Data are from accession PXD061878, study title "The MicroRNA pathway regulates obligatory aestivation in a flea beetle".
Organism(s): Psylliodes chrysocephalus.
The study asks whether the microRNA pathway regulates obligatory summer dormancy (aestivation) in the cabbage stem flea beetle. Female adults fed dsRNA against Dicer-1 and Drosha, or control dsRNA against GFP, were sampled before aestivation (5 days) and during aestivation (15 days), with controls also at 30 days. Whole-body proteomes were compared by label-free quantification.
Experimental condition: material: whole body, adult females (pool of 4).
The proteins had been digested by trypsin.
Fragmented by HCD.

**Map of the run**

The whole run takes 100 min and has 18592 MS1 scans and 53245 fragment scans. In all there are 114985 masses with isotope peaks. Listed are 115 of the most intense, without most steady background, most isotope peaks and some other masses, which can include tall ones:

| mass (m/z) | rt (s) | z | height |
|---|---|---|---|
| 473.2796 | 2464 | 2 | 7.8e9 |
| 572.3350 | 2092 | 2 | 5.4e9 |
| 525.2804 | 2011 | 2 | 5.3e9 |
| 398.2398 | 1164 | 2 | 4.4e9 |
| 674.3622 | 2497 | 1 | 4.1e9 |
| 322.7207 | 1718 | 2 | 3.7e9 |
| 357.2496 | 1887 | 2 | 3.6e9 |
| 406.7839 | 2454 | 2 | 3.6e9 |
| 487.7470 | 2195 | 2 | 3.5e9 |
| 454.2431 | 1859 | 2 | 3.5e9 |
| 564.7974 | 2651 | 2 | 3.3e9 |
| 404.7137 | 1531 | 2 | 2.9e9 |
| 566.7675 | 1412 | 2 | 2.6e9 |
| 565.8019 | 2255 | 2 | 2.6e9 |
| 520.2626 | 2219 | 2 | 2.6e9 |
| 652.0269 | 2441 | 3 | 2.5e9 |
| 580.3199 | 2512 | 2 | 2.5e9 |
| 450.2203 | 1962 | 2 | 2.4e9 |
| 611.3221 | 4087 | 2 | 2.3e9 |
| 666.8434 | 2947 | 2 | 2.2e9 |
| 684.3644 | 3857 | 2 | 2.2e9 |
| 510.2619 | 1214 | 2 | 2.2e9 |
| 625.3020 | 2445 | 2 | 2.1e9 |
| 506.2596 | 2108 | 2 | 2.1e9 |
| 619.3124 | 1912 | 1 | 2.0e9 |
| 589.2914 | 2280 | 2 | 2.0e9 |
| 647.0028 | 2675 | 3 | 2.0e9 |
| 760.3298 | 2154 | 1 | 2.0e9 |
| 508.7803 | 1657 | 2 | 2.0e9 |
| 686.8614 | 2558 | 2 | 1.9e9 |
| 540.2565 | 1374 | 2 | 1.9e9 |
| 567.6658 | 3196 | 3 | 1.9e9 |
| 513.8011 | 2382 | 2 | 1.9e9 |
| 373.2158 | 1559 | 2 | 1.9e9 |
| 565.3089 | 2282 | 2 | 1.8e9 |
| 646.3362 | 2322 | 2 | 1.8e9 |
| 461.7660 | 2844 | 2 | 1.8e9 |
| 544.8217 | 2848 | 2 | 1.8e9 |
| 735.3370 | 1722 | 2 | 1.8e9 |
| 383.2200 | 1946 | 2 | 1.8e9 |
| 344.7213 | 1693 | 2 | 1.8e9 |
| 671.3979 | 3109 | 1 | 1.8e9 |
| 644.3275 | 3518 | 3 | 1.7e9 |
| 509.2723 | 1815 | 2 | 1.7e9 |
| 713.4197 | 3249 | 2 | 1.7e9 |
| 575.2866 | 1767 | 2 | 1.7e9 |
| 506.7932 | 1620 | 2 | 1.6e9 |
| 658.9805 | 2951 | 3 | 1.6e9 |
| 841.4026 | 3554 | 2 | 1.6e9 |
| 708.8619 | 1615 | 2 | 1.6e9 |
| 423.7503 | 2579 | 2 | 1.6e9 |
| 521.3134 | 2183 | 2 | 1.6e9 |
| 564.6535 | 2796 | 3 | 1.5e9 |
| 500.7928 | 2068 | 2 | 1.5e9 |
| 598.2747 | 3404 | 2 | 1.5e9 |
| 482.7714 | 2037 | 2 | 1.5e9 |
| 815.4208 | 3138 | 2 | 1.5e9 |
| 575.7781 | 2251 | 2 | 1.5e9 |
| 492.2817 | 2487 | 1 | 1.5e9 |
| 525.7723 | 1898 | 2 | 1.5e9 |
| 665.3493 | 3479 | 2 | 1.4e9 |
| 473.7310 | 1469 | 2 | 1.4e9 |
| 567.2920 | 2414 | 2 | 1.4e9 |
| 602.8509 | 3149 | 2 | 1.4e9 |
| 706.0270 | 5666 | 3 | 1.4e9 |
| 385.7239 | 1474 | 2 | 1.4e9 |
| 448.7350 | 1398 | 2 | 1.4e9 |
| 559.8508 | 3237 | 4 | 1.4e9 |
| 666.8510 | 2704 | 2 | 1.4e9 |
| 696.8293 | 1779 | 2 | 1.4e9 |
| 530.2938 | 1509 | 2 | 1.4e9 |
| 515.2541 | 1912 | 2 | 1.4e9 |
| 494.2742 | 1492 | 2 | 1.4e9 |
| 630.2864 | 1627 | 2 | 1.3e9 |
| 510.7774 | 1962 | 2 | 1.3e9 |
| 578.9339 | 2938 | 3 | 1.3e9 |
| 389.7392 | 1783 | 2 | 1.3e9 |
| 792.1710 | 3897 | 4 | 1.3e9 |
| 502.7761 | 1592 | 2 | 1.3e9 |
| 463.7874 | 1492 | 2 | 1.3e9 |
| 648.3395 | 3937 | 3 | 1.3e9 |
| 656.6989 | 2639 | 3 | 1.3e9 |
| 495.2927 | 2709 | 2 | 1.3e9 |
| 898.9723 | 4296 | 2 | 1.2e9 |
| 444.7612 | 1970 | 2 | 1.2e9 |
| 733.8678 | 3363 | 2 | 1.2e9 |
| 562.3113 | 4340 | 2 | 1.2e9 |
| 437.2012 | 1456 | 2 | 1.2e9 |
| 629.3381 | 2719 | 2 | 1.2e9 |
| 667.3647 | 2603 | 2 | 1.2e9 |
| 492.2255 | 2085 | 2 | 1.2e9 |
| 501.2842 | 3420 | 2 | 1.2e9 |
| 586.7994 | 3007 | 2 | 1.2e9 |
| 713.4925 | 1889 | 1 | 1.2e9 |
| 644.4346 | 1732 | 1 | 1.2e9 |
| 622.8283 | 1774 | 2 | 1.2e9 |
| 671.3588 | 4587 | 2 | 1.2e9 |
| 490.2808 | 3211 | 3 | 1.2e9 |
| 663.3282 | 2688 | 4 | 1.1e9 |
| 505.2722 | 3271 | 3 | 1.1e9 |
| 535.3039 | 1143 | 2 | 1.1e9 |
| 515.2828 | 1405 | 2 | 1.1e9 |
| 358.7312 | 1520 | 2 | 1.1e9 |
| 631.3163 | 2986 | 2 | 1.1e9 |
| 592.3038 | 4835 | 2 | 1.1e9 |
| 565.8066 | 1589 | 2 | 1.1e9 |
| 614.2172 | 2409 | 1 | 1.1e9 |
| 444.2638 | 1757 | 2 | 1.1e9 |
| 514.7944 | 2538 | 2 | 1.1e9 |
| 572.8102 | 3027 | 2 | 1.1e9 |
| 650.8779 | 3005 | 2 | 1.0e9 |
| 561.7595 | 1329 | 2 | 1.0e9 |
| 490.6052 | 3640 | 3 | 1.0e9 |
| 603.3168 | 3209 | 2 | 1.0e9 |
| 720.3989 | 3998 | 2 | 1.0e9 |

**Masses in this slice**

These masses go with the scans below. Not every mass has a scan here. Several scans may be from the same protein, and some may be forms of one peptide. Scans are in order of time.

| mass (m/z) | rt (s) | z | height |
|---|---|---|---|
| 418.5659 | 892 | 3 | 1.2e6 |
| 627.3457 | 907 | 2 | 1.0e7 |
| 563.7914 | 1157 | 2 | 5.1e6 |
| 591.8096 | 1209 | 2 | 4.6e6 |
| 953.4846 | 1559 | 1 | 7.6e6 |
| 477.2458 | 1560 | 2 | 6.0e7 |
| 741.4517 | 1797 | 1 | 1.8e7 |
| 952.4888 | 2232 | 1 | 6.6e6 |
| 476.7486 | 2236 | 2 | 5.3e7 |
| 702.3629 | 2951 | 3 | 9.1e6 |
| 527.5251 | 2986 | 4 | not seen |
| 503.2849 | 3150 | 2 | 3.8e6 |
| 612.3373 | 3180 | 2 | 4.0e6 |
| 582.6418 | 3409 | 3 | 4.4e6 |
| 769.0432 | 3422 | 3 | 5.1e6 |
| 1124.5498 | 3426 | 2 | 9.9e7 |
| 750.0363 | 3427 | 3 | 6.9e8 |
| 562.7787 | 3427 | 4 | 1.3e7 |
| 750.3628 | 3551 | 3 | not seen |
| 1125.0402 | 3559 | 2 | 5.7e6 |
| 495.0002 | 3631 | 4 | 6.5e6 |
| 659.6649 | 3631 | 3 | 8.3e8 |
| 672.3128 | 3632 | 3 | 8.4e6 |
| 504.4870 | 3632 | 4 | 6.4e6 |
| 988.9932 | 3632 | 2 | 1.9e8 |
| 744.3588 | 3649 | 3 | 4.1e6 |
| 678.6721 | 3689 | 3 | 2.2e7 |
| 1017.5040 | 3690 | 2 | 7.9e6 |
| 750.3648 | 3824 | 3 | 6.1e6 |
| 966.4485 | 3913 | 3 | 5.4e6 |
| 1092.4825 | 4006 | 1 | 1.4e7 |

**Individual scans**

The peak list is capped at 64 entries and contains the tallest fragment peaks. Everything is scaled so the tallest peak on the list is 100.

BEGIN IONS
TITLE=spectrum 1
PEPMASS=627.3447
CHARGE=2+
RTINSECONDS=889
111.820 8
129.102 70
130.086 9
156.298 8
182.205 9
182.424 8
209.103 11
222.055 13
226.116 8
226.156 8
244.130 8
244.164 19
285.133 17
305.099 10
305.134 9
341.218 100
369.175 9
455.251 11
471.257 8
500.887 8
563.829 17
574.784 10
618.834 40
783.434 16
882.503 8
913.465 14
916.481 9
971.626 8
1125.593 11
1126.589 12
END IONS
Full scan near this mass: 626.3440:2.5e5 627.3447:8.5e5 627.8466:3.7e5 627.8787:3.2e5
Top hit: KDQVTQVNPPK - secure
Protein: Myosin heavy chain, muscle (PSYICH_LOCUS1747, A0A9P0CBR1)
Peak identities:
129.102 y(1)-H2O
130.086 y(1)-NH3
226.116 b(2)-H2O
226.156 y(2)-H2O
244.130 b(2)
244.164 y(2)
341.218 y(3)
471.257 b(4)
618.834 prec-NH3²⁺
783.434 y(7)
882.503 y(8)
913.465 b(8)
1125.593 y(10)
1126.589 y(10) iso1

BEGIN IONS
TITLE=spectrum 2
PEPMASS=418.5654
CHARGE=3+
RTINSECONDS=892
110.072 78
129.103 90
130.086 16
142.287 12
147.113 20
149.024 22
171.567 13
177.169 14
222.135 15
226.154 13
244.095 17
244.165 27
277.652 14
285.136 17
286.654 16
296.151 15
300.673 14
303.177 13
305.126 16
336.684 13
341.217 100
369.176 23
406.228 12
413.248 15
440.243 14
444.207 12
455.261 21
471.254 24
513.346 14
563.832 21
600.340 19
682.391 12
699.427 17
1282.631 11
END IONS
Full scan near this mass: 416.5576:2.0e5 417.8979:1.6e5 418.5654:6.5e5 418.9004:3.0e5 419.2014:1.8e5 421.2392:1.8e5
The same neutral mass as scan 1, at another charge and at about the same time. Shared peaks include that scan's b(4), y(2) and y(3).
Top hit: KDQVTQVNPPK - secure
Protein: Myosin heavy chain, muscle (PSYICH_LOCUS1747, A0A9P0CBR1)
Peak identities:
129.103 y(1)-H2O
130.086 y(1)-NH3
147.113 y(1)
226.154 y(2)-H2O
244.165 y(2)
277.652 b(5)-H2O²⁺
286.654 b(5)²⁺
341.217 y(3)
444.207 int DQVT
455.261 y(4)
471.254 b(4)
682.391 y(6)

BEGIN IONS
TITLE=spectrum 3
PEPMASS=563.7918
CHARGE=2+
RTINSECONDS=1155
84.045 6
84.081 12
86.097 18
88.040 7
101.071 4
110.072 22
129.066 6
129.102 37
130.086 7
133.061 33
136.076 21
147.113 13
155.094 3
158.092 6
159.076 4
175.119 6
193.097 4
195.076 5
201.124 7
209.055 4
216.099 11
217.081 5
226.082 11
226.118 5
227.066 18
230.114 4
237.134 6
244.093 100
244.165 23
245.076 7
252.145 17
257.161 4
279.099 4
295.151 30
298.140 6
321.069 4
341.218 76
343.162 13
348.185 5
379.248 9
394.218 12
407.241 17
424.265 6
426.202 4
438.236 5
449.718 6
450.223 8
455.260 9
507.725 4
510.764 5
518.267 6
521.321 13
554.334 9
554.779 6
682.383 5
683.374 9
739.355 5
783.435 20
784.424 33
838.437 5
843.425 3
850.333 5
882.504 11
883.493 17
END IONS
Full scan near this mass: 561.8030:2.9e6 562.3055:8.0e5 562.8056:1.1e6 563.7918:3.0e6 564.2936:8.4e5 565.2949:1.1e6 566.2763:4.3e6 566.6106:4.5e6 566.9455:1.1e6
Compared with scan 2, this peptide measures about 127.11 Da lighter. Shared peaks include that scan's y(1), y(2), y(3) and y(4).
Top hit: DQVTQ(deam)VNPPK - secure
Protein: Myosin heavy chain, muscle (PSYICH_LOCUS1747, A0A9P0CBR1)
Peak identities:
84.045 immonium Q-NH3
84.081 immonium K-NH3
88.040 a(1)
101.071 immonium Q
129.102 y(1)-H2O
130.086 y(1)-NH3
147.113 y(1)
201.124 int VT
216.099 a(2)
226.082 b(2)-H2O
227.066 b(2)-NH3
244.093 b(2)
244.165 y(2)
341.218 y(3)
343.162 b(3)
426.202 b(4)-H2O
438.236 y(4)-NH3
455.260 y(4)
554.334 y(5)
554.779 prec-H2O²⁺
683.374 y(6)
784.424 y(7)
883.493 y(8)

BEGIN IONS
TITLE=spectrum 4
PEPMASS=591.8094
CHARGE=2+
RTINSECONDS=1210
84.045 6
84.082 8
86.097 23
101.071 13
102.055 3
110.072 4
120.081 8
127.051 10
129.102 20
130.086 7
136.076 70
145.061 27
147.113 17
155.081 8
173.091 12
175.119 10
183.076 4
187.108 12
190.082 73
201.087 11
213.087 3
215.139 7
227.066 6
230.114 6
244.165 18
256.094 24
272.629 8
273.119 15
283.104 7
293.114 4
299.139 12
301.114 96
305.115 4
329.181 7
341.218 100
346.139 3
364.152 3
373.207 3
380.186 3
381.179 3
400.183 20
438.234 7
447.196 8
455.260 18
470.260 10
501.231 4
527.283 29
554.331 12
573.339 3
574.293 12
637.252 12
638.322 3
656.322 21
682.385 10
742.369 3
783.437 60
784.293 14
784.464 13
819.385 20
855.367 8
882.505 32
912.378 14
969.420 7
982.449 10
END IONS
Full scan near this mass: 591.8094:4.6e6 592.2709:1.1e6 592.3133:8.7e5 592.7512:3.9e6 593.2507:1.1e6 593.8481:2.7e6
Against scan 3, the neutral mass is about 56.04 Da heavier. Shared peaks include scan 3's y(1), y(2), y(3), y(4) and y(5).
Top hit: (cam)-DQVTQVNPPK - favoured
Protein: Myosin heavy chain, muscle (PSYICH_LOCUS1747, A0A9P0CBR1), if the peptide is right
Peak identities:
84.045 immonium Q-NH3
84.082 immonium K-NH3
101.071 immonium Q
129.102 y(1)-H2O
130.086 y(1)-NH3
145.061 a(1)
147.113 y(1)
230.114 int TQ
244.165 y(2)
273.119 a(2)
283.104 b(2)-H2O
301.114 b(2)
329.181 int QVT
341.218 y(3)
400.183 b(3)
438.234 y(4)-NH3
455.260 y(4)
501.231 b(4)
554.331 y(5)
682.385 y(6)
783.437 y(7)
882.505 y(8)

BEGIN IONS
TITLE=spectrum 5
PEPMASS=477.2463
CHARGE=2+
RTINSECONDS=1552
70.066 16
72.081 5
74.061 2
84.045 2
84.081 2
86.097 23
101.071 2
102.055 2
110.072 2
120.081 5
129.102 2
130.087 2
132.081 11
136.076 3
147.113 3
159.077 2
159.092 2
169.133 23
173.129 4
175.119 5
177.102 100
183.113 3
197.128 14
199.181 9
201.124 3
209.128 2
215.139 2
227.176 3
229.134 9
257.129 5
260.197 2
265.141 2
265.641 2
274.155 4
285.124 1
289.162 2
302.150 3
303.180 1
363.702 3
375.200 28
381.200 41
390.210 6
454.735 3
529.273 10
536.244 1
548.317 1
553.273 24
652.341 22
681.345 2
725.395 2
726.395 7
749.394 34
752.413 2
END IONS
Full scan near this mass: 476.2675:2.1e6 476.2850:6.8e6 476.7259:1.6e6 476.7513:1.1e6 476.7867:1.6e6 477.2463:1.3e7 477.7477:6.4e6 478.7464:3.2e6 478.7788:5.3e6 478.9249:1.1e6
Top hit: (cam)-FPVYTNR - probable
Protein: Myosin heavy chain, muscle (PSYICH_LOCUS1747, A0A9P0CBR1)
Peak identities:
70.066 immonium P
72.081 immonium V
74.061 immonium T
120.081 immonium F
136.076 immonium Y
169.133 int PV-CO
175.119 y(1)
177.102 a(1)
197.128 int PV
274.155 a(2)
289.162 y(2)
302.150 b(2)
375.200 y(6)²⁺
390.210 y(3)
536.244 y(4)-NH3
553.273 y(4)
652.341 y(5)
749.394 y(6)

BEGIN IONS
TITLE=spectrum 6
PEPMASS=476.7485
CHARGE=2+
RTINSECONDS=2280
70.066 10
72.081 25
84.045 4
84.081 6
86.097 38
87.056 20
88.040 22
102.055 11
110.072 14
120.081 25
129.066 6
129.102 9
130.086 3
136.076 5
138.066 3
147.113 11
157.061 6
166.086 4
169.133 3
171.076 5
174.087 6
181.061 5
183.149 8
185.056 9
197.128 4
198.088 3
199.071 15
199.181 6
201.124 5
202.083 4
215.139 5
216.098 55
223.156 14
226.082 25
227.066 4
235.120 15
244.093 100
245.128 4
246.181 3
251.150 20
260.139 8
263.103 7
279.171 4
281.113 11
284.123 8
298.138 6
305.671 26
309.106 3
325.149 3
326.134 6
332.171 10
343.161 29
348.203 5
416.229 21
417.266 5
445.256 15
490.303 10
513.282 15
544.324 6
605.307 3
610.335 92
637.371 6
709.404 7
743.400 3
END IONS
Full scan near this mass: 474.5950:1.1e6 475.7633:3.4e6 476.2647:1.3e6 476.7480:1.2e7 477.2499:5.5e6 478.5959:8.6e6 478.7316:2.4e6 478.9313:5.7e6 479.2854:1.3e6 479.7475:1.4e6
Top hit: NEVPPHIF - secure
Protein: Myosin heavy chain, muscle (PSYICH_LOCUS1747, A0A9P0CBR1)
Peak identities:
70.066 immonium P
72.081 immonium V
84.045 immonium E-H2O
86.097 immonium L/I
87.056 a(1)
102.055 immonium E
110.072 immonium H
120.081 immonium F
166.086 y(1)
169.133 int VP-CO
197.128 int VP
216.098 a(2)
223.156 int HI-CO
226.082 b(2)-H2O
227.066 b(2)-NH3
235.120 int PH
244.093 b(2)
251.150 int HI
279.171 y(2)
305.671 y(5)²⁺
325.149 b(3)-H2O
326.134 b(3)-NH3
332.171 int PPH
343.161 b(3)
348.203 int PHI
416.229 y(3)
445.256 int PPHI
513.282 y(4)
610.335 y(5)
709.404 y(6)

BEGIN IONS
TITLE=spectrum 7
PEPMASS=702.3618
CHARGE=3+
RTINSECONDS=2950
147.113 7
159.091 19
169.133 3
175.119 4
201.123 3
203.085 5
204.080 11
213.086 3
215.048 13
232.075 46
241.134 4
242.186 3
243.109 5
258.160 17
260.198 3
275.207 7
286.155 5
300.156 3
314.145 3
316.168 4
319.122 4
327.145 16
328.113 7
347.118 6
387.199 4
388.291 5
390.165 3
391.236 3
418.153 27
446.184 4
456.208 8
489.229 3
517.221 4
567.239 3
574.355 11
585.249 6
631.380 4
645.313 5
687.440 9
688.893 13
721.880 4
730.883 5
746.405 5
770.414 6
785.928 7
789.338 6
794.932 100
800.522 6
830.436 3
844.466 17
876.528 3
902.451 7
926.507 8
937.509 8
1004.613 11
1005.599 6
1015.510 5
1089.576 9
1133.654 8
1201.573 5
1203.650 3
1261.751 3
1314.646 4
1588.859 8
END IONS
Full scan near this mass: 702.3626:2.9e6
Top hit: no reliable match
A peptide near this m/z would explain some peaks: MAIYGVAQALPDR/2 at m/z 702.87, with y(1) 175.119, b(2) 203.085, b(3) 316.168, y(3) 387.199, y(7) 770.414, y(9) 926.507, y(10) 1089.576

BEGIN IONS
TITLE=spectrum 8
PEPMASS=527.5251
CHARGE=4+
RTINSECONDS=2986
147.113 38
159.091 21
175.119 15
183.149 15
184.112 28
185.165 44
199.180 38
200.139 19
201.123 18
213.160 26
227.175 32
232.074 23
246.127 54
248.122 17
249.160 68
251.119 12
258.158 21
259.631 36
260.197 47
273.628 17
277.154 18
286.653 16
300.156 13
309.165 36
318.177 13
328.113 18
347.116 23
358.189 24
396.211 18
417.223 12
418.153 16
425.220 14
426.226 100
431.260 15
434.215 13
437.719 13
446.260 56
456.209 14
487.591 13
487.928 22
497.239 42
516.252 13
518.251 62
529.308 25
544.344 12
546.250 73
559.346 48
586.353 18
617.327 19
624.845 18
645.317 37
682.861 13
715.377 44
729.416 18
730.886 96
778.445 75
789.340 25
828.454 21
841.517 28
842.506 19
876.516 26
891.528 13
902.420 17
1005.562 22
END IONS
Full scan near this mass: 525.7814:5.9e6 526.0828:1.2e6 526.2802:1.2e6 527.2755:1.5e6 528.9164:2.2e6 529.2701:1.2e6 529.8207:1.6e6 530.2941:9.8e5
Top hit: KAC(cam)WVPDDKEGFLLGEIK selected as M+2 - secure
Protein: Myosin heavy chain, muscle (PSYICH_LOCUS1747, A0A9P0CBR1)
Peak identities:
147.113 y(1)
159.091 immonium W
200.139 b(2)
260.197 y(2)
273.628 b(4)²⁺
300.156 int LGE
328.113 int PDD
418.153 int AC(cam)W
446.260 y(4)
456.209 int PDDK
487.591 y(13)³⁺
487.928 y(13)³⁺ iso1
516.252 b(13)³⁺
518.251 a(4)
546.250 b(4)
559.346 y(5)
617.327 a(5)
624.845 y(11)²⁺
645.317 b(5)
730.886 y(13)²⁺
876.516 y(8)
1005.562 y(9)

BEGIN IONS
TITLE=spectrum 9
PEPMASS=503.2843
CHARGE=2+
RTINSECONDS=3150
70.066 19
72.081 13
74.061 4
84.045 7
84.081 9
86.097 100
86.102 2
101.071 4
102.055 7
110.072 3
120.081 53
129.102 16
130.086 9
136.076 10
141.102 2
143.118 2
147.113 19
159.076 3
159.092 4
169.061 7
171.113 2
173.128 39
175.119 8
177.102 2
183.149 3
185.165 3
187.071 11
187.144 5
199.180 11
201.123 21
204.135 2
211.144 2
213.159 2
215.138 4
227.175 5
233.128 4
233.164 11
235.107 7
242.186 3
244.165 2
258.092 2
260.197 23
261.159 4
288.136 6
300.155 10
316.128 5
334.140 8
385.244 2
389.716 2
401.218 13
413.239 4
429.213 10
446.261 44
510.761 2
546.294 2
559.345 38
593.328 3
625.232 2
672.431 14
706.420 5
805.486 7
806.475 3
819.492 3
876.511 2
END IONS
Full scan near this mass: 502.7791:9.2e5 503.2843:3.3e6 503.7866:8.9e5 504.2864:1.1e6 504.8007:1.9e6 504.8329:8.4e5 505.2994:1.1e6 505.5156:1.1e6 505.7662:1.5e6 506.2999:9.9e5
Top hit: EGFLLGEIK - secure
Protein: Myosin heavy chain, muscle (PSYICH_LOCUS1747, A0A9P0CBR1)
Peak identities:
84.045 immonium E-H2O
84.081 immonium K-NH3
86.097 immonium L/I
102.055 a(1)
120.081 immonium F
129.102 y(1)-H2O
130.086 y(1)-NH3
143.118 int LG-CO
147.113 y(1)
159.076 a(2)
169.061 b(2)-H2O
171.113 int LG
187.071 b(2)
199.180 int LL-CO
227.175 int LL
233.164 int FL-CO
242.186 y(2)-H2O
260.197 y(2)
261.159 int FL
300.155 int LGE
316.128 b(3)-H2O
334.140 b(3)
413.239 int LLGE
429.213 b(4)-H2O
446.261 y(4)
559.345 y(5)
672.431 y(6)
819.492 y(7)
876.511 y(8)

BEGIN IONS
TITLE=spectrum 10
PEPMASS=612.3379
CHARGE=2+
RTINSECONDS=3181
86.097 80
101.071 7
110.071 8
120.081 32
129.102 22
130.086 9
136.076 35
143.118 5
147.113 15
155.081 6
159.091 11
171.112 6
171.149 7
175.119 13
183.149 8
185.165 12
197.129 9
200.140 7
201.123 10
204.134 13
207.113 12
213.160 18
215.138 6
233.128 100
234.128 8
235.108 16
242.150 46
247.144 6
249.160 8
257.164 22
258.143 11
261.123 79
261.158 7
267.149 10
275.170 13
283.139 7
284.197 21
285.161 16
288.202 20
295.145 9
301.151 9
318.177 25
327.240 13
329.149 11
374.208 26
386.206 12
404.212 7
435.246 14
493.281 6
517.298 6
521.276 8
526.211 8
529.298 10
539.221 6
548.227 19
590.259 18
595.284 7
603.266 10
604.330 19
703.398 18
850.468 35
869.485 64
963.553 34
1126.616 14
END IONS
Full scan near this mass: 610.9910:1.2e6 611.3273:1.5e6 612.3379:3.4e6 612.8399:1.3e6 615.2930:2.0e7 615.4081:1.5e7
Top hit: PYLFVSLEQK - secure
Protein: Myosin heavy chain, muscle (PSYICH_LOCUS1747, A0A9P0CBR1)
Peak identities:
86.097 immonium L/I
101.071 immonium Q
120.081 immonium F
129.102 y(1)-H2O
130.086 y(1)-NH3
136.076 immonium Y
147.113 y(1)
201.123 int SL
233.128 a(2)
247.144 int FV
258.143 y(2)-NH3
261.123 b(2)
261.158 int LF
275.170 y(2)
374.208 b(3)
386.206 y(3)-H2O
404.212 y(3)
493.281 a(4)
517.298 y(4)
521.276 b(4)
604.330 y(5)
703.398 y(6)
850.468 y(7)
963.553 y(8)
1126.616 y(9)

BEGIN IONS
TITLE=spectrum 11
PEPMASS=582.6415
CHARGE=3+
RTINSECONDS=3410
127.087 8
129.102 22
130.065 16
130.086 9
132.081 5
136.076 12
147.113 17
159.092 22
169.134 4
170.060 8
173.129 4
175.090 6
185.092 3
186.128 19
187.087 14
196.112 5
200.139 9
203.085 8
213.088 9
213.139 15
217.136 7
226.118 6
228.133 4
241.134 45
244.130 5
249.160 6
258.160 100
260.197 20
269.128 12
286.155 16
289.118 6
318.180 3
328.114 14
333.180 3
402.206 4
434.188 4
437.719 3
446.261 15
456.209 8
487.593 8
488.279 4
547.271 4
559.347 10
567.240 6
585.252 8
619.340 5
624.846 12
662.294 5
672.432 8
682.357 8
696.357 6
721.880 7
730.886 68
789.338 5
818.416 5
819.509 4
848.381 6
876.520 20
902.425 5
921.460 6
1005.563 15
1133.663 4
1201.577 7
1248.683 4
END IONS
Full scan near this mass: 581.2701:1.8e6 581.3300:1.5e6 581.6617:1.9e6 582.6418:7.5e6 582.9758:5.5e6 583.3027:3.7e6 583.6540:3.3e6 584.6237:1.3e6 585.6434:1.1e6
Compared with scan 9, this peptide measures about 740.35 Da heavier. The peaks in common include scan 9's y(1), y(2), y(4), y(5), y(6) and y(8).
Top hit: WVPDDKEGFLLGEIK - secure
Protein: Myosin heavy chain, muscle (PSYICH_LOCUS1747, A0A9P0CBR1)
Peak identities:
129.102 y(1)-H2O
130.086 y(1)-NH3
147.113 y(1)
159.092 immonium W
185.092 int PD-CO
213.088 int PD
244.130 int DK
258.160 a(2)
260.197 y(2)
286.155 b(2)
318.180 int GFL
328.114 int PDD
446.261 y(4)
456.209 int PDDK
487.593 y(13)³⁺
559.347 y(5)
585.252 int PDDKE
624.846 y(11)²⁺
672.432 y(6)
682.357 y(12)²⁺
721.880 y(13)-H2O²⁺
730.886 y(13)²⁺
876.520 y(8)
1005.563 y(9)
1133.663 y(10)
1248.683 y(11)

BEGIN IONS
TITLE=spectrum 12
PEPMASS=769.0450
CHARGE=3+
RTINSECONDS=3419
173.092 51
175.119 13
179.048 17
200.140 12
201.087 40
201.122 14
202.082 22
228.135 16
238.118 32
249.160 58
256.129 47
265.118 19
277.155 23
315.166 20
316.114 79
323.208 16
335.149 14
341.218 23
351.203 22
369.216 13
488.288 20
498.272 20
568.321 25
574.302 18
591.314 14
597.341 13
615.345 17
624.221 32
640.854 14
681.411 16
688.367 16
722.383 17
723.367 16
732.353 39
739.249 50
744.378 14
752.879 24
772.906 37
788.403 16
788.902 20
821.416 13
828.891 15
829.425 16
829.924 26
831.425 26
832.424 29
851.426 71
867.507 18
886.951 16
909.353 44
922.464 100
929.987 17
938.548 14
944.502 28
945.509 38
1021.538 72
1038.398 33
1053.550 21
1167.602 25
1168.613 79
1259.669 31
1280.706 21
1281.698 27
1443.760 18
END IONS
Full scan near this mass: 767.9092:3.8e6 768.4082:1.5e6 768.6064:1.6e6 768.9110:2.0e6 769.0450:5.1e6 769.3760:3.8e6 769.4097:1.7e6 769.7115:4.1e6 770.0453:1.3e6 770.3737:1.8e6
Top hit: AEDMSNLTYLNDASVLH(cam)NLK - favoured
Protein: Myosin heavy chain, muscle (PSYICH_LOCUS1747, A0A9P0CBR1), if the peptide is right
Peak identities:
173.092 a(2)
201.087 b(2)
315.166 int SNL
316.114 b(3)
568.321 y(4)
640.854 y(11)²⁺
681.411 y(5)
722.383 y(12)²⁺
772.906 y(13)²⁺
867.507 y(7)
929.987 y(16)²⁺
938.548 y(8)
1167.602 y(10)
1280.706 y(11)
1281.698 y(11) iso1
1443.760 y(12)

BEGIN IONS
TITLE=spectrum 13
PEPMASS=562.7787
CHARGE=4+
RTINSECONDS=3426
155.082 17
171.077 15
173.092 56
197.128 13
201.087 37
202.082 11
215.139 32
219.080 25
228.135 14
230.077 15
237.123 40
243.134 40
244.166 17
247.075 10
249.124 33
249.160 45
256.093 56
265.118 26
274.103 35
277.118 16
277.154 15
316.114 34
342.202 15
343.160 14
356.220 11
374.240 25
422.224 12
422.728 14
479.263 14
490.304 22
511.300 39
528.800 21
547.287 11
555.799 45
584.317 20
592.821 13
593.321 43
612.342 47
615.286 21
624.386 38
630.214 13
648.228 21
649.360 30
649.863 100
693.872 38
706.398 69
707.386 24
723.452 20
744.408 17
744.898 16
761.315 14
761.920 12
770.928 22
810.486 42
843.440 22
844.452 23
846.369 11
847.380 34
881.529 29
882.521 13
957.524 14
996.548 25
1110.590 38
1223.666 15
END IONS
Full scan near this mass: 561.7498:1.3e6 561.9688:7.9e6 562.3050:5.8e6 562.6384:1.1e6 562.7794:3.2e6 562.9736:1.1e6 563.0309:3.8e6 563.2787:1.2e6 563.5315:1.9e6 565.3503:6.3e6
Top hit: AEDMSNLTYLNDASVLHNLK - secure
Protein: Myosin heavy chain, muscle (PSYICH_LOCUS1747, A0A9P0CBR1)
Peak identities:
173.092 a(2)
201.087 b(2)
256.093 int DAS-H2O
274.103 int DAS
316.114 b(3)
343.160 int LND
374.240 y(3)
511.300 y(4)
547.287 y(10)-NH3²⁺
555.799 y(10)²⁺
612.342 y(11)²⁺
624.386 y(5)
630.214 b(6)-H2O
648.228 b(6)
693.872 y(12)²⁺
723.452 y(6)
761.315 b(7)
810.486 y(7)
881.529 y(8)
996.548 y(9)
1110.590 y(10)
1223.666 y(11)

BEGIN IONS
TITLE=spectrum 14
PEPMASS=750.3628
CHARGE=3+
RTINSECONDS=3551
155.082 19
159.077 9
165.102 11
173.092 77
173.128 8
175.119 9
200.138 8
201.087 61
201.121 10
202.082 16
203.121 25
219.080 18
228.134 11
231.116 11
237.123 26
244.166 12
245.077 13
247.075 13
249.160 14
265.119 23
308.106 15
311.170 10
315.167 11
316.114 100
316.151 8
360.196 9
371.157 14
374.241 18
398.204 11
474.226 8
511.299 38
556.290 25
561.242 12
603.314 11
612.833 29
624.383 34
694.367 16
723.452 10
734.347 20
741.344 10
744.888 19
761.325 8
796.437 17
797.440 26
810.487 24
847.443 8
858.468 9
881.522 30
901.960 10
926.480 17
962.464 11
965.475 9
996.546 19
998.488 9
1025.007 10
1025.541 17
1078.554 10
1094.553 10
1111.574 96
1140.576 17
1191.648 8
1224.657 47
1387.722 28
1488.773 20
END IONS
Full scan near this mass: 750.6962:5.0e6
Relative to scan 13, the neutral mass is about 0.98 Da heavier. Shared peaks include scan 13's b(3), y(3), y(4), y(5), y(6), y(7), y(8) and y(9). Shifted by that mass, divided by the ion's charge: that scan's y(10) to 1111.574, y(10)²⁺ to 556.290, y(11) to 1224.657, y(11)²⁺ to 612.833, y(12)²⁺ to 694.367.
Top hit: AEDMSNLTYLN(deam)DASVLHNLK - secure
Protein: Myosin heavy chain, muscle (PSYICH_LOCUS1747, A0A9P0CBR1)
Peak identities:
159.077 int AS
173.092 a(2)
200.138 int NL-CO
201.087 b(2)
202.082 int SN
219.080 int MS
228.134 int NL
237.123 int TY-CO
245.077 int ED
247.075 int DM
265.119 int TY
315.167 int SNL
316.114 b(3)
374.241 y(3)
511.299 y(4)
556.290 y(10)²⁺
612.833 y(11)²⁺
624.383 y(5)
694.367 y(12)²⁺
723.452 y(6)
744.888 y(13)²⁺
810.487 y(7)
881.522 y(8)
901.960 y(16)²⁺
996.546 y(9)
1025.007 y(18)²⁺
1094.553 y(10)-NH3
1111.574 y(10)
1224.657 y(11)
1387.722 y(12)
1488.773 y(13)

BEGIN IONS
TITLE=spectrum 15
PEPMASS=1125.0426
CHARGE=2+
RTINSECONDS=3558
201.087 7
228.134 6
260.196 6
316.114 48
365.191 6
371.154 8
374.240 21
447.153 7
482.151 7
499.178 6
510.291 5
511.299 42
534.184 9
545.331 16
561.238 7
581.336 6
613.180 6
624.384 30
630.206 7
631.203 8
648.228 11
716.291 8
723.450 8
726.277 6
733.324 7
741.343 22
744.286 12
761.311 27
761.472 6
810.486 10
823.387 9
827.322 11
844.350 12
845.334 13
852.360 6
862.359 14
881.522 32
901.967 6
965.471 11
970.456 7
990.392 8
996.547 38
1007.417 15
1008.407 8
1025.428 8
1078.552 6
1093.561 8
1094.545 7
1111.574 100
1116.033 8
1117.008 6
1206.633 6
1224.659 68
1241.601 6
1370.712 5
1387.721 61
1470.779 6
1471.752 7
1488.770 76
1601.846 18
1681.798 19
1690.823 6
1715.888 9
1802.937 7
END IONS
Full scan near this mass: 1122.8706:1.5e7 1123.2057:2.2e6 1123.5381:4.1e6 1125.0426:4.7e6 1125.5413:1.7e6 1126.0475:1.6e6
Same neutral mass as scan 14, in a different charge state and at about the same time. Shared peaks include scan 14's y(7), y(8), y(9), y(10), y(11), y(12), y(13) and y(16)²⁺.
Top hit: AEDMSNLTYLN(deam)DASVLHNLK - secure
Protein: Myosin heavy chain, muscle (PSYICH_LOCUS1747, A0A9P0CBR1)
Peak identities:
201.087 b(2)
228.134 int NL
260.196 y(2)
316.114 b(3)
365.191 int LHN
374.240 y(3)
447.153 b(4)
511.299 y(4)
534.184 b(5)
624.384 y(5)
631.203 b(6)-NH3
648.228 b(6)
723.450 y(6)
744.286 b(7)-NH3
761.311 b(7)
810.486 y(7)
844.350 b(8)-H2O
845.334 b(8)-NH3
862.359 b(8)
881.522 y(8)
901.967 y(16)²⁺
996.547 y(9)
1007.417 b(9)-H2O
1008.407 b(9)-NH3
1025.428 b(9)
1093.561 y(10)-H2O
1094.545 y(10)-NH3
1111.574 y(10)
1116.033 prec-H2O²⁺
1206.633 y(11)-H2O
1224.659 y(11)
1387.721 y(12)
1471.752 y(13)-NH3
1488.770 y(13)
1601.846 y(14)
1715.888 y(15)
1802.937 y(16)

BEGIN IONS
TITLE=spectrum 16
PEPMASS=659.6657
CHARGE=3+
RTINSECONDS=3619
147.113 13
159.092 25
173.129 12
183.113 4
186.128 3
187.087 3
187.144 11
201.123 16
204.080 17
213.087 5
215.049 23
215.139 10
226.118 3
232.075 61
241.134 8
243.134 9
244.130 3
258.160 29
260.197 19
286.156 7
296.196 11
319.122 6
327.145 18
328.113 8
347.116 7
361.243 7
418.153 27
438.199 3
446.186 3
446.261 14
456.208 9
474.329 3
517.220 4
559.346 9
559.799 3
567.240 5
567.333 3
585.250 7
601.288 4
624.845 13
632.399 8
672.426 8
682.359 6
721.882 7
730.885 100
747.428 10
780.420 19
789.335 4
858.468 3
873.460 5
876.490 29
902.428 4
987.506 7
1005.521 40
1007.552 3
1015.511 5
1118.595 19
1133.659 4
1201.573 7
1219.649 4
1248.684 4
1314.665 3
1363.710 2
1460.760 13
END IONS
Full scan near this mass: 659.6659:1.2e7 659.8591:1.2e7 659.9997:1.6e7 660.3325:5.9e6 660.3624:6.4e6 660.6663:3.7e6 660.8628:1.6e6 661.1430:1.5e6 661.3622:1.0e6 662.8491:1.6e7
Relative to scan 11, this peptide measures about 231.07 Da heavier. The peaks in common include that scan's y(4), y(5), y(6), y(10), y(11), y(11)²⁺, y(12)²⁺ and y(13)²⁺. Moved by the same mass: scan 11's b(2) to 517.220 (b(4) here).
Top hit: AC(cam)WVPDDKEGFLLGEIK - secure
Protein: Myosin heavy chain, muscle (PSYICH_LOCUS1747, A0A9P0CBR1)
Peak identities:
147.113 y(1)
159.092 immonium W
204.080 a(2)
213.087 int PD
215.139 int EI-CO
232.075 b(2)
243.134 int EI
244.130 int DK
258.160 int WV-CO
260.197 y(2)
286.156 int WV
319.122 int C(cam)W-CO
328.113 int PDD
347.116 int C(cam)W
418.153 b(3)
446.186 int C(cam)WV
446.261 y(4)
456.208 int PDDK
517.220 b(4)
559.346 y(5)
567.333 y(10)²⁺
585.250 int PDDKE
624.845 y(11)²⁺
672.426 y(6)
682.359 y(12)²⁺
721.882 y(13)-H2O²⁺
730.885 y(13)²⁺
780.420 y(14)²⁺
873.460 y(15)²⁺
1133.659 y(10)
1248.684 y(11)
1363.710 y(12)
1460.760 y(13)
Looks chimeric with: VTIEEDGTITIK/2 at m/z 659.86, with b(2) 201.123, y(3) 361.243, y(4) 474.329, y(6) 632.399, y(7) 747.428, y(10) 1118.595, y(11) 1219.649

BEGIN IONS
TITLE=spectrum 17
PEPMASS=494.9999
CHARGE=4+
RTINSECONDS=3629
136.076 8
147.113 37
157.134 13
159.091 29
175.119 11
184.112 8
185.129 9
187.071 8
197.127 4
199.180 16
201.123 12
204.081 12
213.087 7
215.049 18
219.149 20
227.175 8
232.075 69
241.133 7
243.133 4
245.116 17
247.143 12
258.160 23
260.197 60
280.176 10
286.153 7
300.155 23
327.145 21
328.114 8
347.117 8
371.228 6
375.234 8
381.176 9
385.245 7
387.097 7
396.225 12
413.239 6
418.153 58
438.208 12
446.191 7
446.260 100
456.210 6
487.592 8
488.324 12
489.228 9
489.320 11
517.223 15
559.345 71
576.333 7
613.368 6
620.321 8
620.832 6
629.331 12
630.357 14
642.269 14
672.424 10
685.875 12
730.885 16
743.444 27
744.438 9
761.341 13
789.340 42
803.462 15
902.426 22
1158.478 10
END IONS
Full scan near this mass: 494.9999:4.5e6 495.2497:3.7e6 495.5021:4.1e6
The same neutral mass as scan 16, at another charge and at about the same time. Recurring here: scan 16's b(3), b(4), y(1), y(2), y(4), y(5), y(6) and y(13)²⁺.
Top hit: AC(cam)WVPDDKEGFLLGEIK - secure
Protein: Myosin heavy chain, muscle (PSYICH_LOCUS1747, A0A9P0CBR1)
Peak identities:
147.113 y(1)
159.091 immonium W
187.071 int EG
197.127 int VP
199.180 int LL-CO
204.081 a(2)
213.087 int PD
227.175 int LL
232.075 b(2)
243.133 int EI
258.160 int WV-CO
260.197 y(2)
280.176 y(5)²⁺
286.153 int WV
300.155 int LGE
328.114 int PDD
347.117 int C(cam)W
371.228 y(3)-H2O
413.239 int LLGE
418.153 b(3)
446.260 y(4)
456.210 int PDDK
487.592 y(13)³⁺
489.228 a(4)
517.223 b(4)
559.345 y(5)
642.269 int PDDKEG
672.424 y(6)
730.885 y(13)²⁺
1158.478 b(10)

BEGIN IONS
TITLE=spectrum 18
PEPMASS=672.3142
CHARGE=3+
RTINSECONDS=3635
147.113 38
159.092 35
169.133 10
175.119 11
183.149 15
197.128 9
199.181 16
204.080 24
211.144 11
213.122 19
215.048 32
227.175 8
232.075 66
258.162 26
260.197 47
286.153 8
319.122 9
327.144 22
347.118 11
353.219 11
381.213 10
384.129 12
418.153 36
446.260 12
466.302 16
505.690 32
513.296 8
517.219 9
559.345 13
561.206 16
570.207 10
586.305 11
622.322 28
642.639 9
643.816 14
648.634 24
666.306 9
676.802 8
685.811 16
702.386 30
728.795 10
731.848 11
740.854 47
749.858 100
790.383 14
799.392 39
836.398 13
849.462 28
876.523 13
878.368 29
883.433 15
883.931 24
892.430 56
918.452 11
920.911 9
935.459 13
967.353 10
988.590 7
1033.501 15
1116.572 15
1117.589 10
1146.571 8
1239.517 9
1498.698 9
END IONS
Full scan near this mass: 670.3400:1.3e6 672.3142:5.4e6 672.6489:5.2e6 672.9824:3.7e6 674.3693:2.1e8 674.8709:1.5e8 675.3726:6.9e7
Against scan 16, this peptide measures about 37.95 Da heavier. The peaks in common include that scan's b(2), b(3), b(4), y(1), y(2), y(4) and y(5). Shifted by that mass, divided by the ion's charge: that scan's y(11)²⁺ to 643.816, y(13) to 1498.698, y(13)²⁺ to 749.858, y(14)²⁺ to 799.392, y(15)²⁺ to 892.430.
Top hit: AC(cam)WVPDDKEGFLLGEIK with a calcium ion in place of two protons (+37.947 Da) (unlocalised) - probable
Protein: Myosin heavy chain, muscle (PSYICH_LOCUS1747, A0A9P0CBR1)
Peak identities:
147.113 y(1)
159.092 immonium W
169.133 int VP-CO
197.128 int VP
199.181 int LL-CO
204.080 a(2)
227.175 int LL
232.075 b(2)
258.162 int WV-CO
260.197 y(2)
286.153 int WV
319.122 int C(cam)W-CO
347.118 int C(cam)W
418.153 b(3)
446.260 y(4)
505.690 b(8)²⁺
517.219 b(4)
559.345 y(5)
561.206 b(9)-H2O²⁺
570.207 b(9)²⁺
643.816 y(11)²⁺
648.634 y(16)³⁺
666.306 prec-H2O³⁺
728.795 b(12)²⁺
740.854 y(13)-H2O²⁺
749.858 y(13)²⁺
790.383 y(14)-H2O²⁺
799.392 y(14)²⁺
876.523 y(8)
878.368 b(15)²⁺
883.433 y(15)-H2O²⁺
883.931 y(15)-H2O²⁺ iso1
892.430 y(15)²⁺
1498.698 y(13)

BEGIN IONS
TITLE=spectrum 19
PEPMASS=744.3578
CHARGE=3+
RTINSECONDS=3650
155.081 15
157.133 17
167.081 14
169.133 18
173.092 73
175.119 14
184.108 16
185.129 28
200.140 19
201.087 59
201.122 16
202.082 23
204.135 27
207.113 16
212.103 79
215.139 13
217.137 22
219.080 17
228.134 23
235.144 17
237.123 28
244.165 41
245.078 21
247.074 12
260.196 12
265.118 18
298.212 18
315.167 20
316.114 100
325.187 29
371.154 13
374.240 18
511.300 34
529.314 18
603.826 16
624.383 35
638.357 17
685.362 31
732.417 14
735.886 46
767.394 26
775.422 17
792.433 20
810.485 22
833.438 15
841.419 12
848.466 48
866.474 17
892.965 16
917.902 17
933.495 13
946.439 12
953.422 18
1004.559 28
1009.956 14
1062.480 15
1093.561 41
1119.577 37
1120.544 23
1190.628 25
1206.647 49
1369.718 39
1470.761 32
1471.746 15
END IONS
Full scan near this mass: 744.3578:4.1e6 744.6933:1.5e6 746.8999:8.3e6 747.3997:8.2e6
Relative to scan 13, the neutral mass is about 17.03 Da lighter. Recurring here: scan 13's b(2), b(3), y(3), y(4), y(5) and y(7). Moved by the same mass, divided by the ion's charge: that scan's y(10) to 1093.561, y(11) to 1206.647, y(11)²⁺ to 603.826, y(12)²⁺ to 685.362.
Top hit: AEDMSNLTYLN(-nh3)DASVLHNLK - favoured
Protein: Myosin heavy chain, muscle (PSYICH_LOCUS1747, A0A9P0CBR1), if the peptide is right
Peak identities:
173.092 a(2)
201.087 b(2)
260.196 y(2)
315.167 int SNL
316.114 b(3)
374.240 y(3)
511.300 y(4)
603.826 y(11)²⁺
624.383 y(5)
685.362 y(12)²⁺
735.886 y(13)²⁺
792.433 y(14)²⁺
810.485 y(7)
892.965 y(16)²⁺
1093.561 y(10)
1206.647 y(11)
1369.718 y(12)
1470.761 y(13)

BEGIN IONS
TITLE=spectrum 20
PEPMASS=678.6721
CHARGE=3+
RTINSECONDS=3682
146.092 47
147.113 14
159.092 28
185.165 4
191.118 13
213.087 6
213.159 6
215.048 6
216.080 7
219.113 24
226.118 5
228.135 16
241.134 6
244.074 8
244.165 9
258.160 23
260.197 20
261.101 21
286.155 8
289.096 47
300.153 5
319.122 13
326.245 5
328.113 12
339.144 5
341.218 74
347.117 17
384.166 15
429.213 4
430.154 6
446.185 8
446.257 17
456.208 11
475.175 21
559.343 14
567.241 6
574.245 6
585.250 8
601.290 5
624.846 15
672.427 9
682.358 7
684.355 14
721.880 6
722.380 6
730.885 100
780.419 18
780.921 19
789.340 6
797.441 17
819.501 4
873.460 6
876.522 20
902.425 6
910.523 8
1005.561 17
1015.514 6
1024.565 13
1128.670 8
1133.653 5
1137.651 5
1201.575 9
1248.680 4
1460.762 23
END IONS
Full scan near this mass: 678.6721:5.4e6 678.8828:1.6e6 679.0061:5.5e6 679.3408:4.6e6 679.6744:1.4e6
Compared with scan 16, this peptide measures about 57.02 Da heavier. Recurring here: scan 16's y(10), y(11), y(11)²⁺, y(12)²⁺, y(13), y(13)²⁺, y(14)²⁺ and y(15)²⁺. Shifted by that mass: scan 16's b(2) to 289.096, b(3) to 475.175, b(4) to 574.245.
Top hit: (cam)-AC(cam)WVPDDKEGFLLGEIK - probable
Protein: Myosin heavy chain, muscle (PSYICH_LOCUS1747, A0A9P0CBR1)
Peak identities:
147.113 y(1)
159.092 immonium W
213.087 int PD
258.160 int WV-CO
260.197 y(2)
261.101 a(2)
286.155 int WV
289.096 b(2)
300.153 int LGE
319.122 int C(cam)W-CO
328.113 int PDD
347.117 int C(cam)W
446.185 int C(cam)WV
446.257 y(4)
456.208 int PDDK
475.175 b(3)
559.343 y(5)
574.245 b(4)
585.250 int PDDKE
624.846 y(11)²⁺
672.427 y(6)
682.358 y(12)²⁺
721.880 y(13)-H2O²⁺
722.380 y(13)-H2O²⁺ iso1
730.885 y(13)²⁺
780.419 y(14)²⁺
780.921 y(14)²⁺ iso1
819.501 y(7)
873.460 y(15)²⁺
876.522 y(8)
1005.561 y(9)
1133.653 y(10)
1248.680 y(11)
1460.762 y(13)

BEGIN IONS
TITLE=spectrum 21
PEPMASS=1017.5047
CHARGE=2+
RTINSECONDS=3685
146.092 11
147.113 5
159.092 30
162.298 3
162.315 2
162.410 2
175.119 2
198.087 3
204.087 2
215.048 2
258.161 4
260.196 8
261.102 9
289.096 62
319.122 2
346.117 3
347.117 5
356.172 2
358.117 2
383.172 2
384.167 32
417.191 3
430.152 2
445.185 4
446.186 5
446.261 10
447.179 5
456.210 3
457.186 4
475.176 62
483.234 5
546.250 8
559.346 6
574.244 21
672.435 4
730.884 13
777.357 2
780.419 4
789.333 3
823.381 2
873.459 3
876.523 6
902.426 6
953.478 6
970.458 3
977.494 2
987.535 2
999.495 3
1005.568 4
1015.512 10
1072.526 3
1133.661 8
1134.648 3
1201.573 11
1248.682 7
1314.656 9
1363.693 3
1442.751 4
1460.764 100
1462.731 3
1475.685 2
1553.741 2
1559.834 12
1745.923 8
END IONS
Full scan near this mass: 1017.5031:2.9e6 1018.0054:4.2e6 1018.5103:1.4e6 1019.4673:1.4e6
The same neutral mass as scan 20, at another charge and at about the same time. The peaks in common include scan 20's y(8), y(9), y(10), y(11), y(13), y(13)²⁺, y(14)²⁺ and y(15)²⁺.
Top hit: (cam)-AC(cam)WVPDDKEGFLLGEIK - probable
Protein: Myosin heavy chain, muscle (PSYICH_LOCUS1747, A0A9P0CBR1)
Peak identities:
147.113 y(1)
159.092 immonium W
260.196 y(2)
261.102 a(2)
289.096 b(2)
319.122 int C(cam)W-CO
347.117 int C(cam)W
446.186 int C(cam)WV
446.261 y(4)
447.179 a(3)
456.210 int PDDK
475.176 b(3)
546.250 a(4)
559.346 y(5)
574.244 b(4)
672.435 y(6)
730.884 y(13)²⁺
780.419 y(14)²⁺
823.381 b(14)²⁺
873.459 y(15)²⁺
876.523 y(8)
953.478 y(16)²⁺
1005.568 y(9)
1133.661 y(10)
1248.682 y(11)
1442.751 y(13)-H2O
1460.764 y(13)
1559.834 y(14)
1745.923 y(15)

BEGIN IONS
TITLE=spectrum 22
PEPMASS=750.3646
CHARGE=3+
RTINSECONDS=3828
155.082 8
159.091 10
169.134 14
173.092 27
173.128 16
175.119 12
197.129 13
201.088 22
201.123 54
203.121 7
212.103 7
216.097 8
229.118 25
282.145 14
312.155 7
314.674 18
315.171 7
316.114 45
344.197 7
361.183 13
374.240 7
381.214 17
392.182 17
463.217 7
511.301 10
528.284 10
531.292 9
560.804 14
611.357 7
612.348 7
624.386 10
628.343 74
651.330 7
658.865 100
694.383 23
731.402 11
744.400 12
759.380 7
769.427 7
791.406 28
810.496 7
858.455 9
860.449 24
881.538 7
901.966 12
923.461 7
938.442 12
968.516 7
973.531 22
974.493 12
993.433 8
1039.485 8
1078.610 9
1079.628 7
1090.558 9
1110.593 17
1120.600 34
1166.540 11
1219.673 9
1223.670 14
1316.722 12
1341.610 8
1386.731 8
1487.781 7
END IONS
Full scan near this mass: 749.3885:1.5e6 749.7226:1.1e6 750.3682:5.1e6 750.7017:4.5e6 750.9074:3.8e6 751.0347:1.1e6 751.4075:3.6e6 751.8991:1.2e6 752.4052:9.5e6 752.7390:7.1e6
Same neutral mass as scan 15, at another charge, but 4 min later. A modification may sit on another residue here, which would move the fragments between the two sites. The peaks in common include scan 15's b(2), b(3), y(3), y(4), y(5), y(7) and y(16)²⁺.
Top hit: AEDMSN(deam)LTYLNDASVLHNLK - probable
Protein: Myosin heavy chain, muscle (PSYICH_LOCUS1747, A0A9P0CBR1)
Peak identities:
173.092 a(2)
201.088 b(2)
316.114 b(3)
374.240 y(3)
511.301 y(4)
612.348 y(11)²⁺
624.386 y(5)
744.400 y(13)²⁺
810.496 y(7)
858.455 y(15)²⁺
901.966 y(16)²⁺
938.442 b(17)²⁺
1110.593 y(10)
1223.670 y(11)
1386.731 y(12)
1487.781 y(13)

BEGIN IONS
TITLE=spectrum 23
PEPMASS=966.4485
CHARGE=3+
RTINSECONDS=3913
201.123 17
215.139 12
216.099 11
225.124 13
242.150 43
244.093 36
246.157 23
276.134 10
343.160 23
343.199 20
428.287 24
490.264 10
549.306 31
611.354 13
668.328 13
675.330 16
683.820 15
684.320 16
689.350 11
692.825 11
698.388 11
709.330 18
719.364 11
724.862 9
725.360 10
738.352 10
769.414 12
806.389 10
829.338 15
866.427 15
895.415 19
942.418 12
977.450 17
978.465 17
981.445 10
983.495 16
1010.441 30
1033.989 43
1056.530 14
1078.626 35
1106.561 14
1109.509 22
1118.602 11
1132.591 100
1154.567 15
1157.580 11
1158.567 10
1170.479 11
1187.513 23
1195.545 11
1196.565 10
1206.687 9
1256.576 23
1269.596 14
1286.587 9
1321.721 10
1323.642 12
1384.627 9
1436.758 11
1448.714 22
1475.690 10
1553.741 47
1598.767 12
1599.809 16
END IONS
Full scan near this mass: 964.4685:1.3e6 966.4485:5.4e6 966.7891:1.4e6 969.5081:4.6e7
Top hit: NEVPPHIFAISDGAYVNMLTNHENQS - probable
Protein: Myosin heavy chain, muscle (PSYICH_LOCUS1747, A0A9P0CBR1)
Peak identities:
216.099 a(2)
244.093 b(2)
343.160 b(3)
689.350 b(13)²⁺
724.862 b(14)²⁺
725.360 b(14)²⁺ iso1
769.414 b(7)-H2O
806.389 b(15)²⁺
829.338 y(7)
942.418 y(8)
978.465 b(18)²⁺
1118.602 b(10)
1170.479 y(10)-NH3
1187.513 y(10)
1269.596 y(23)-NH3²⁺
1286.587 y(11)
1323.642 b(24)-H2O²⁺
1448.714 b(14)

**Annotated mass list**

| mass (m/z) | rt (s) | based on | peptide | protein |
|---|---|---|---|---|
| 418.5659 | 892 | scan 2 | KDQVTQVNPPK | Myosin heavy chain, muscle (A0A9P0CBR1) |
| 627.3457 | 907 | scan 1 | KDQVTQVNPPK | Myosin heavy chain, muscle (A0A9P0CBR1) |
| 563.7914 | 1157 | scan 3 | DQVTQ(deam)VNPPK | Myosin heavy chain, muscle (A0A9P0CBR1) |
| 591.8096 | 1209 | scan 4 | (cam)-DQVTQVNPPK (uncertain) | Myosin heavy chain, muscle (A0A9P0CBR1), if the peptide is right |
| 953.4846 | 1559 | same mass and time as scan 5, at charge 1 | (cam)-FPVYTNR | Myosin heavy chain, muscle (A0A9P0CBR1) |
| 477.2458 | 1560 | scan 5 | (cam)-FPVYTNR | Myosin heavy chain, muscle (A0A9P0CBR1) |
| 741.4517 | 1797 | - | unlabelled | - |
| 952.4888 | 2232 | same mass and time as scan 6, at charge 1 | NEVPPHIF | Myosin heavy chain, muscle (A0A9P0CBR1) |
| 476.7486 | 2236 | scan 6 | NEVPPHIF | Myosin heavy chain, muscle (A0A9P0CBR1) |
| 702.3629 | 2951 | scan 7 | unlabelled | - |
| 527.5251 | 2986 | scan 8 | KAC(cam)WVPDDKEGFLLGEIK selected as M+2 | Myosin heavy chain, muscle (A0A9P0CBR1) |
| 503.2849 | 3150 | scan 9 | EGFLLGEIK | Myosin heavy chain, muscle (A0A9P0CBR1) |
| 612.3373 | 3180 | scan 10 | PYLFVSLEQK | Myosin heavy chain, muscle (A0A9P0CBR1) |
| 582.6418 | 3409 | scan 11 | WVPDDKEGFLLGEIK | Myosin heavy chain, muscle (A0A9P0CBR1) |
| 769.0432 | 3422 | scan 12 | AEDMSNLTYLNDASVLH(cam)NLK (uncertain) | Myosin heavy chain, muscle (A0A9P0CBR1), if the peptide is right |
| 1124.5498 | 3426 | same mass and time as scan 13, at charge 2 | AEDMSNLTYLNDASVLHNLK | Myosin heavy chain, muscle (A0A9P0CBR1) |
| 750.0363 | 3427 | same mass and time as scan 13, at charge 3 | AEDMSNLTYLNDASVLHNLK | Myosin heavy chain, muscle (A0A9P0CBR1) |
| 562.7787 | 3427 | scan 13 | AEDMSNLTYLNDASVLHNLK | Myosin heavy chain, muscle (A0A9P0CBR1) |
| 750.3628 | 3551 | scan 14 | AEDMSNLTYLN(deam)DASVLHNLK | Myosin heavy chain, muscle (A0A9P0CBR1) |
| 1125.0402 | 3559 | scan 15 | AEDMSNLTYLN(deam)DASVLHNLK | Myosin heavy chain, muscle (A0A9P0CBR1) |
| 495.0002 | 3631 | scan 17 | AC(cam)WVPDDKEGFLLGEIK | Myosin heavy chain, muscle (A0A9P0CBR1) |
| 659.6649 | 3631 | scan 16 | AC(cam)WVPDDKEGFLLGEIK | Myosin heavy chain, muscle (A0A9P0CBR1) |
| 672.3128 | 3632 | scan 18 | AC(cam)WVPDDKEGFLLGEIK and a calcium ion in place of two protons (+37.947 Da), position not fixed by the fragments | Myosin heavy chain, muscle (A0A9P0CBR1) |
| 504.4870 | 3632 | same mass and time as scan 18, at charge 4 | AC(cam)WVPDDKEGFLLGEIK + a calcium ion in place of two protons (+37.947 Da) (site open) | Myosin heavy chain, muscle (A0A9P0CBR1) |
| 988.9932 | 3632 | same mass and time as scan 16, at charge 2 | AC(cam)WVPDDKEGFLLGEIK | Myosin heavy chain, muscle (A0A9P0CBR1) |
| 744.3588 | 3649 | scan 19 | AEDMSNLTYLN(-nh3)DASVLHNLK (uncertain) | Myosin heavy chain, muscle (A0A9P0CBR1), if the peptide is right |
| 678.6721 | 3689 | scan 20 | (cam)-AC(cam)WVPDDKEGFLLGEIK | Myosin heavy chain, muscle (A0A9P0CBR1) |
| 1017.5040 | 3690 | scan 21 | (cam)-AC(cam)WVPDDKEGFLLGEIK | Myosin heavy chain, muscle (A0A9P0CBR1) |
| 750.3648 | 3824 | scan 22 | AEDMSN(deam)LTYLNDASVLHNLK | Myosin heavy chain, muscle (A0A9P0CBR1) |
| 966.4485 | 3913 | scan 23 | NEVPPHIFAISDGAYVNMLTNHENQS | Myosin heavy chain, muscle (A0A9P0CBR1) |
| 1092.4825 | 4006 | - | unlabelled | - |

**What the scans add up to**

- Scans 1, 2, 3, 5, 6, 8, 9, 10, 11, 13, 14, 15, 16, 17, 18, 20, 21, 22 and 23: 11 peptides of Myosin heavy chain, muscle (PSYICH_LOCUS1747, A0A9P0CBR1). These scans cover residues 16-25, 37-54, 75-85, 89-108, 133-139 and 150-175 of its 1962 residues. Scans 4, 12 and 19 may belong here too.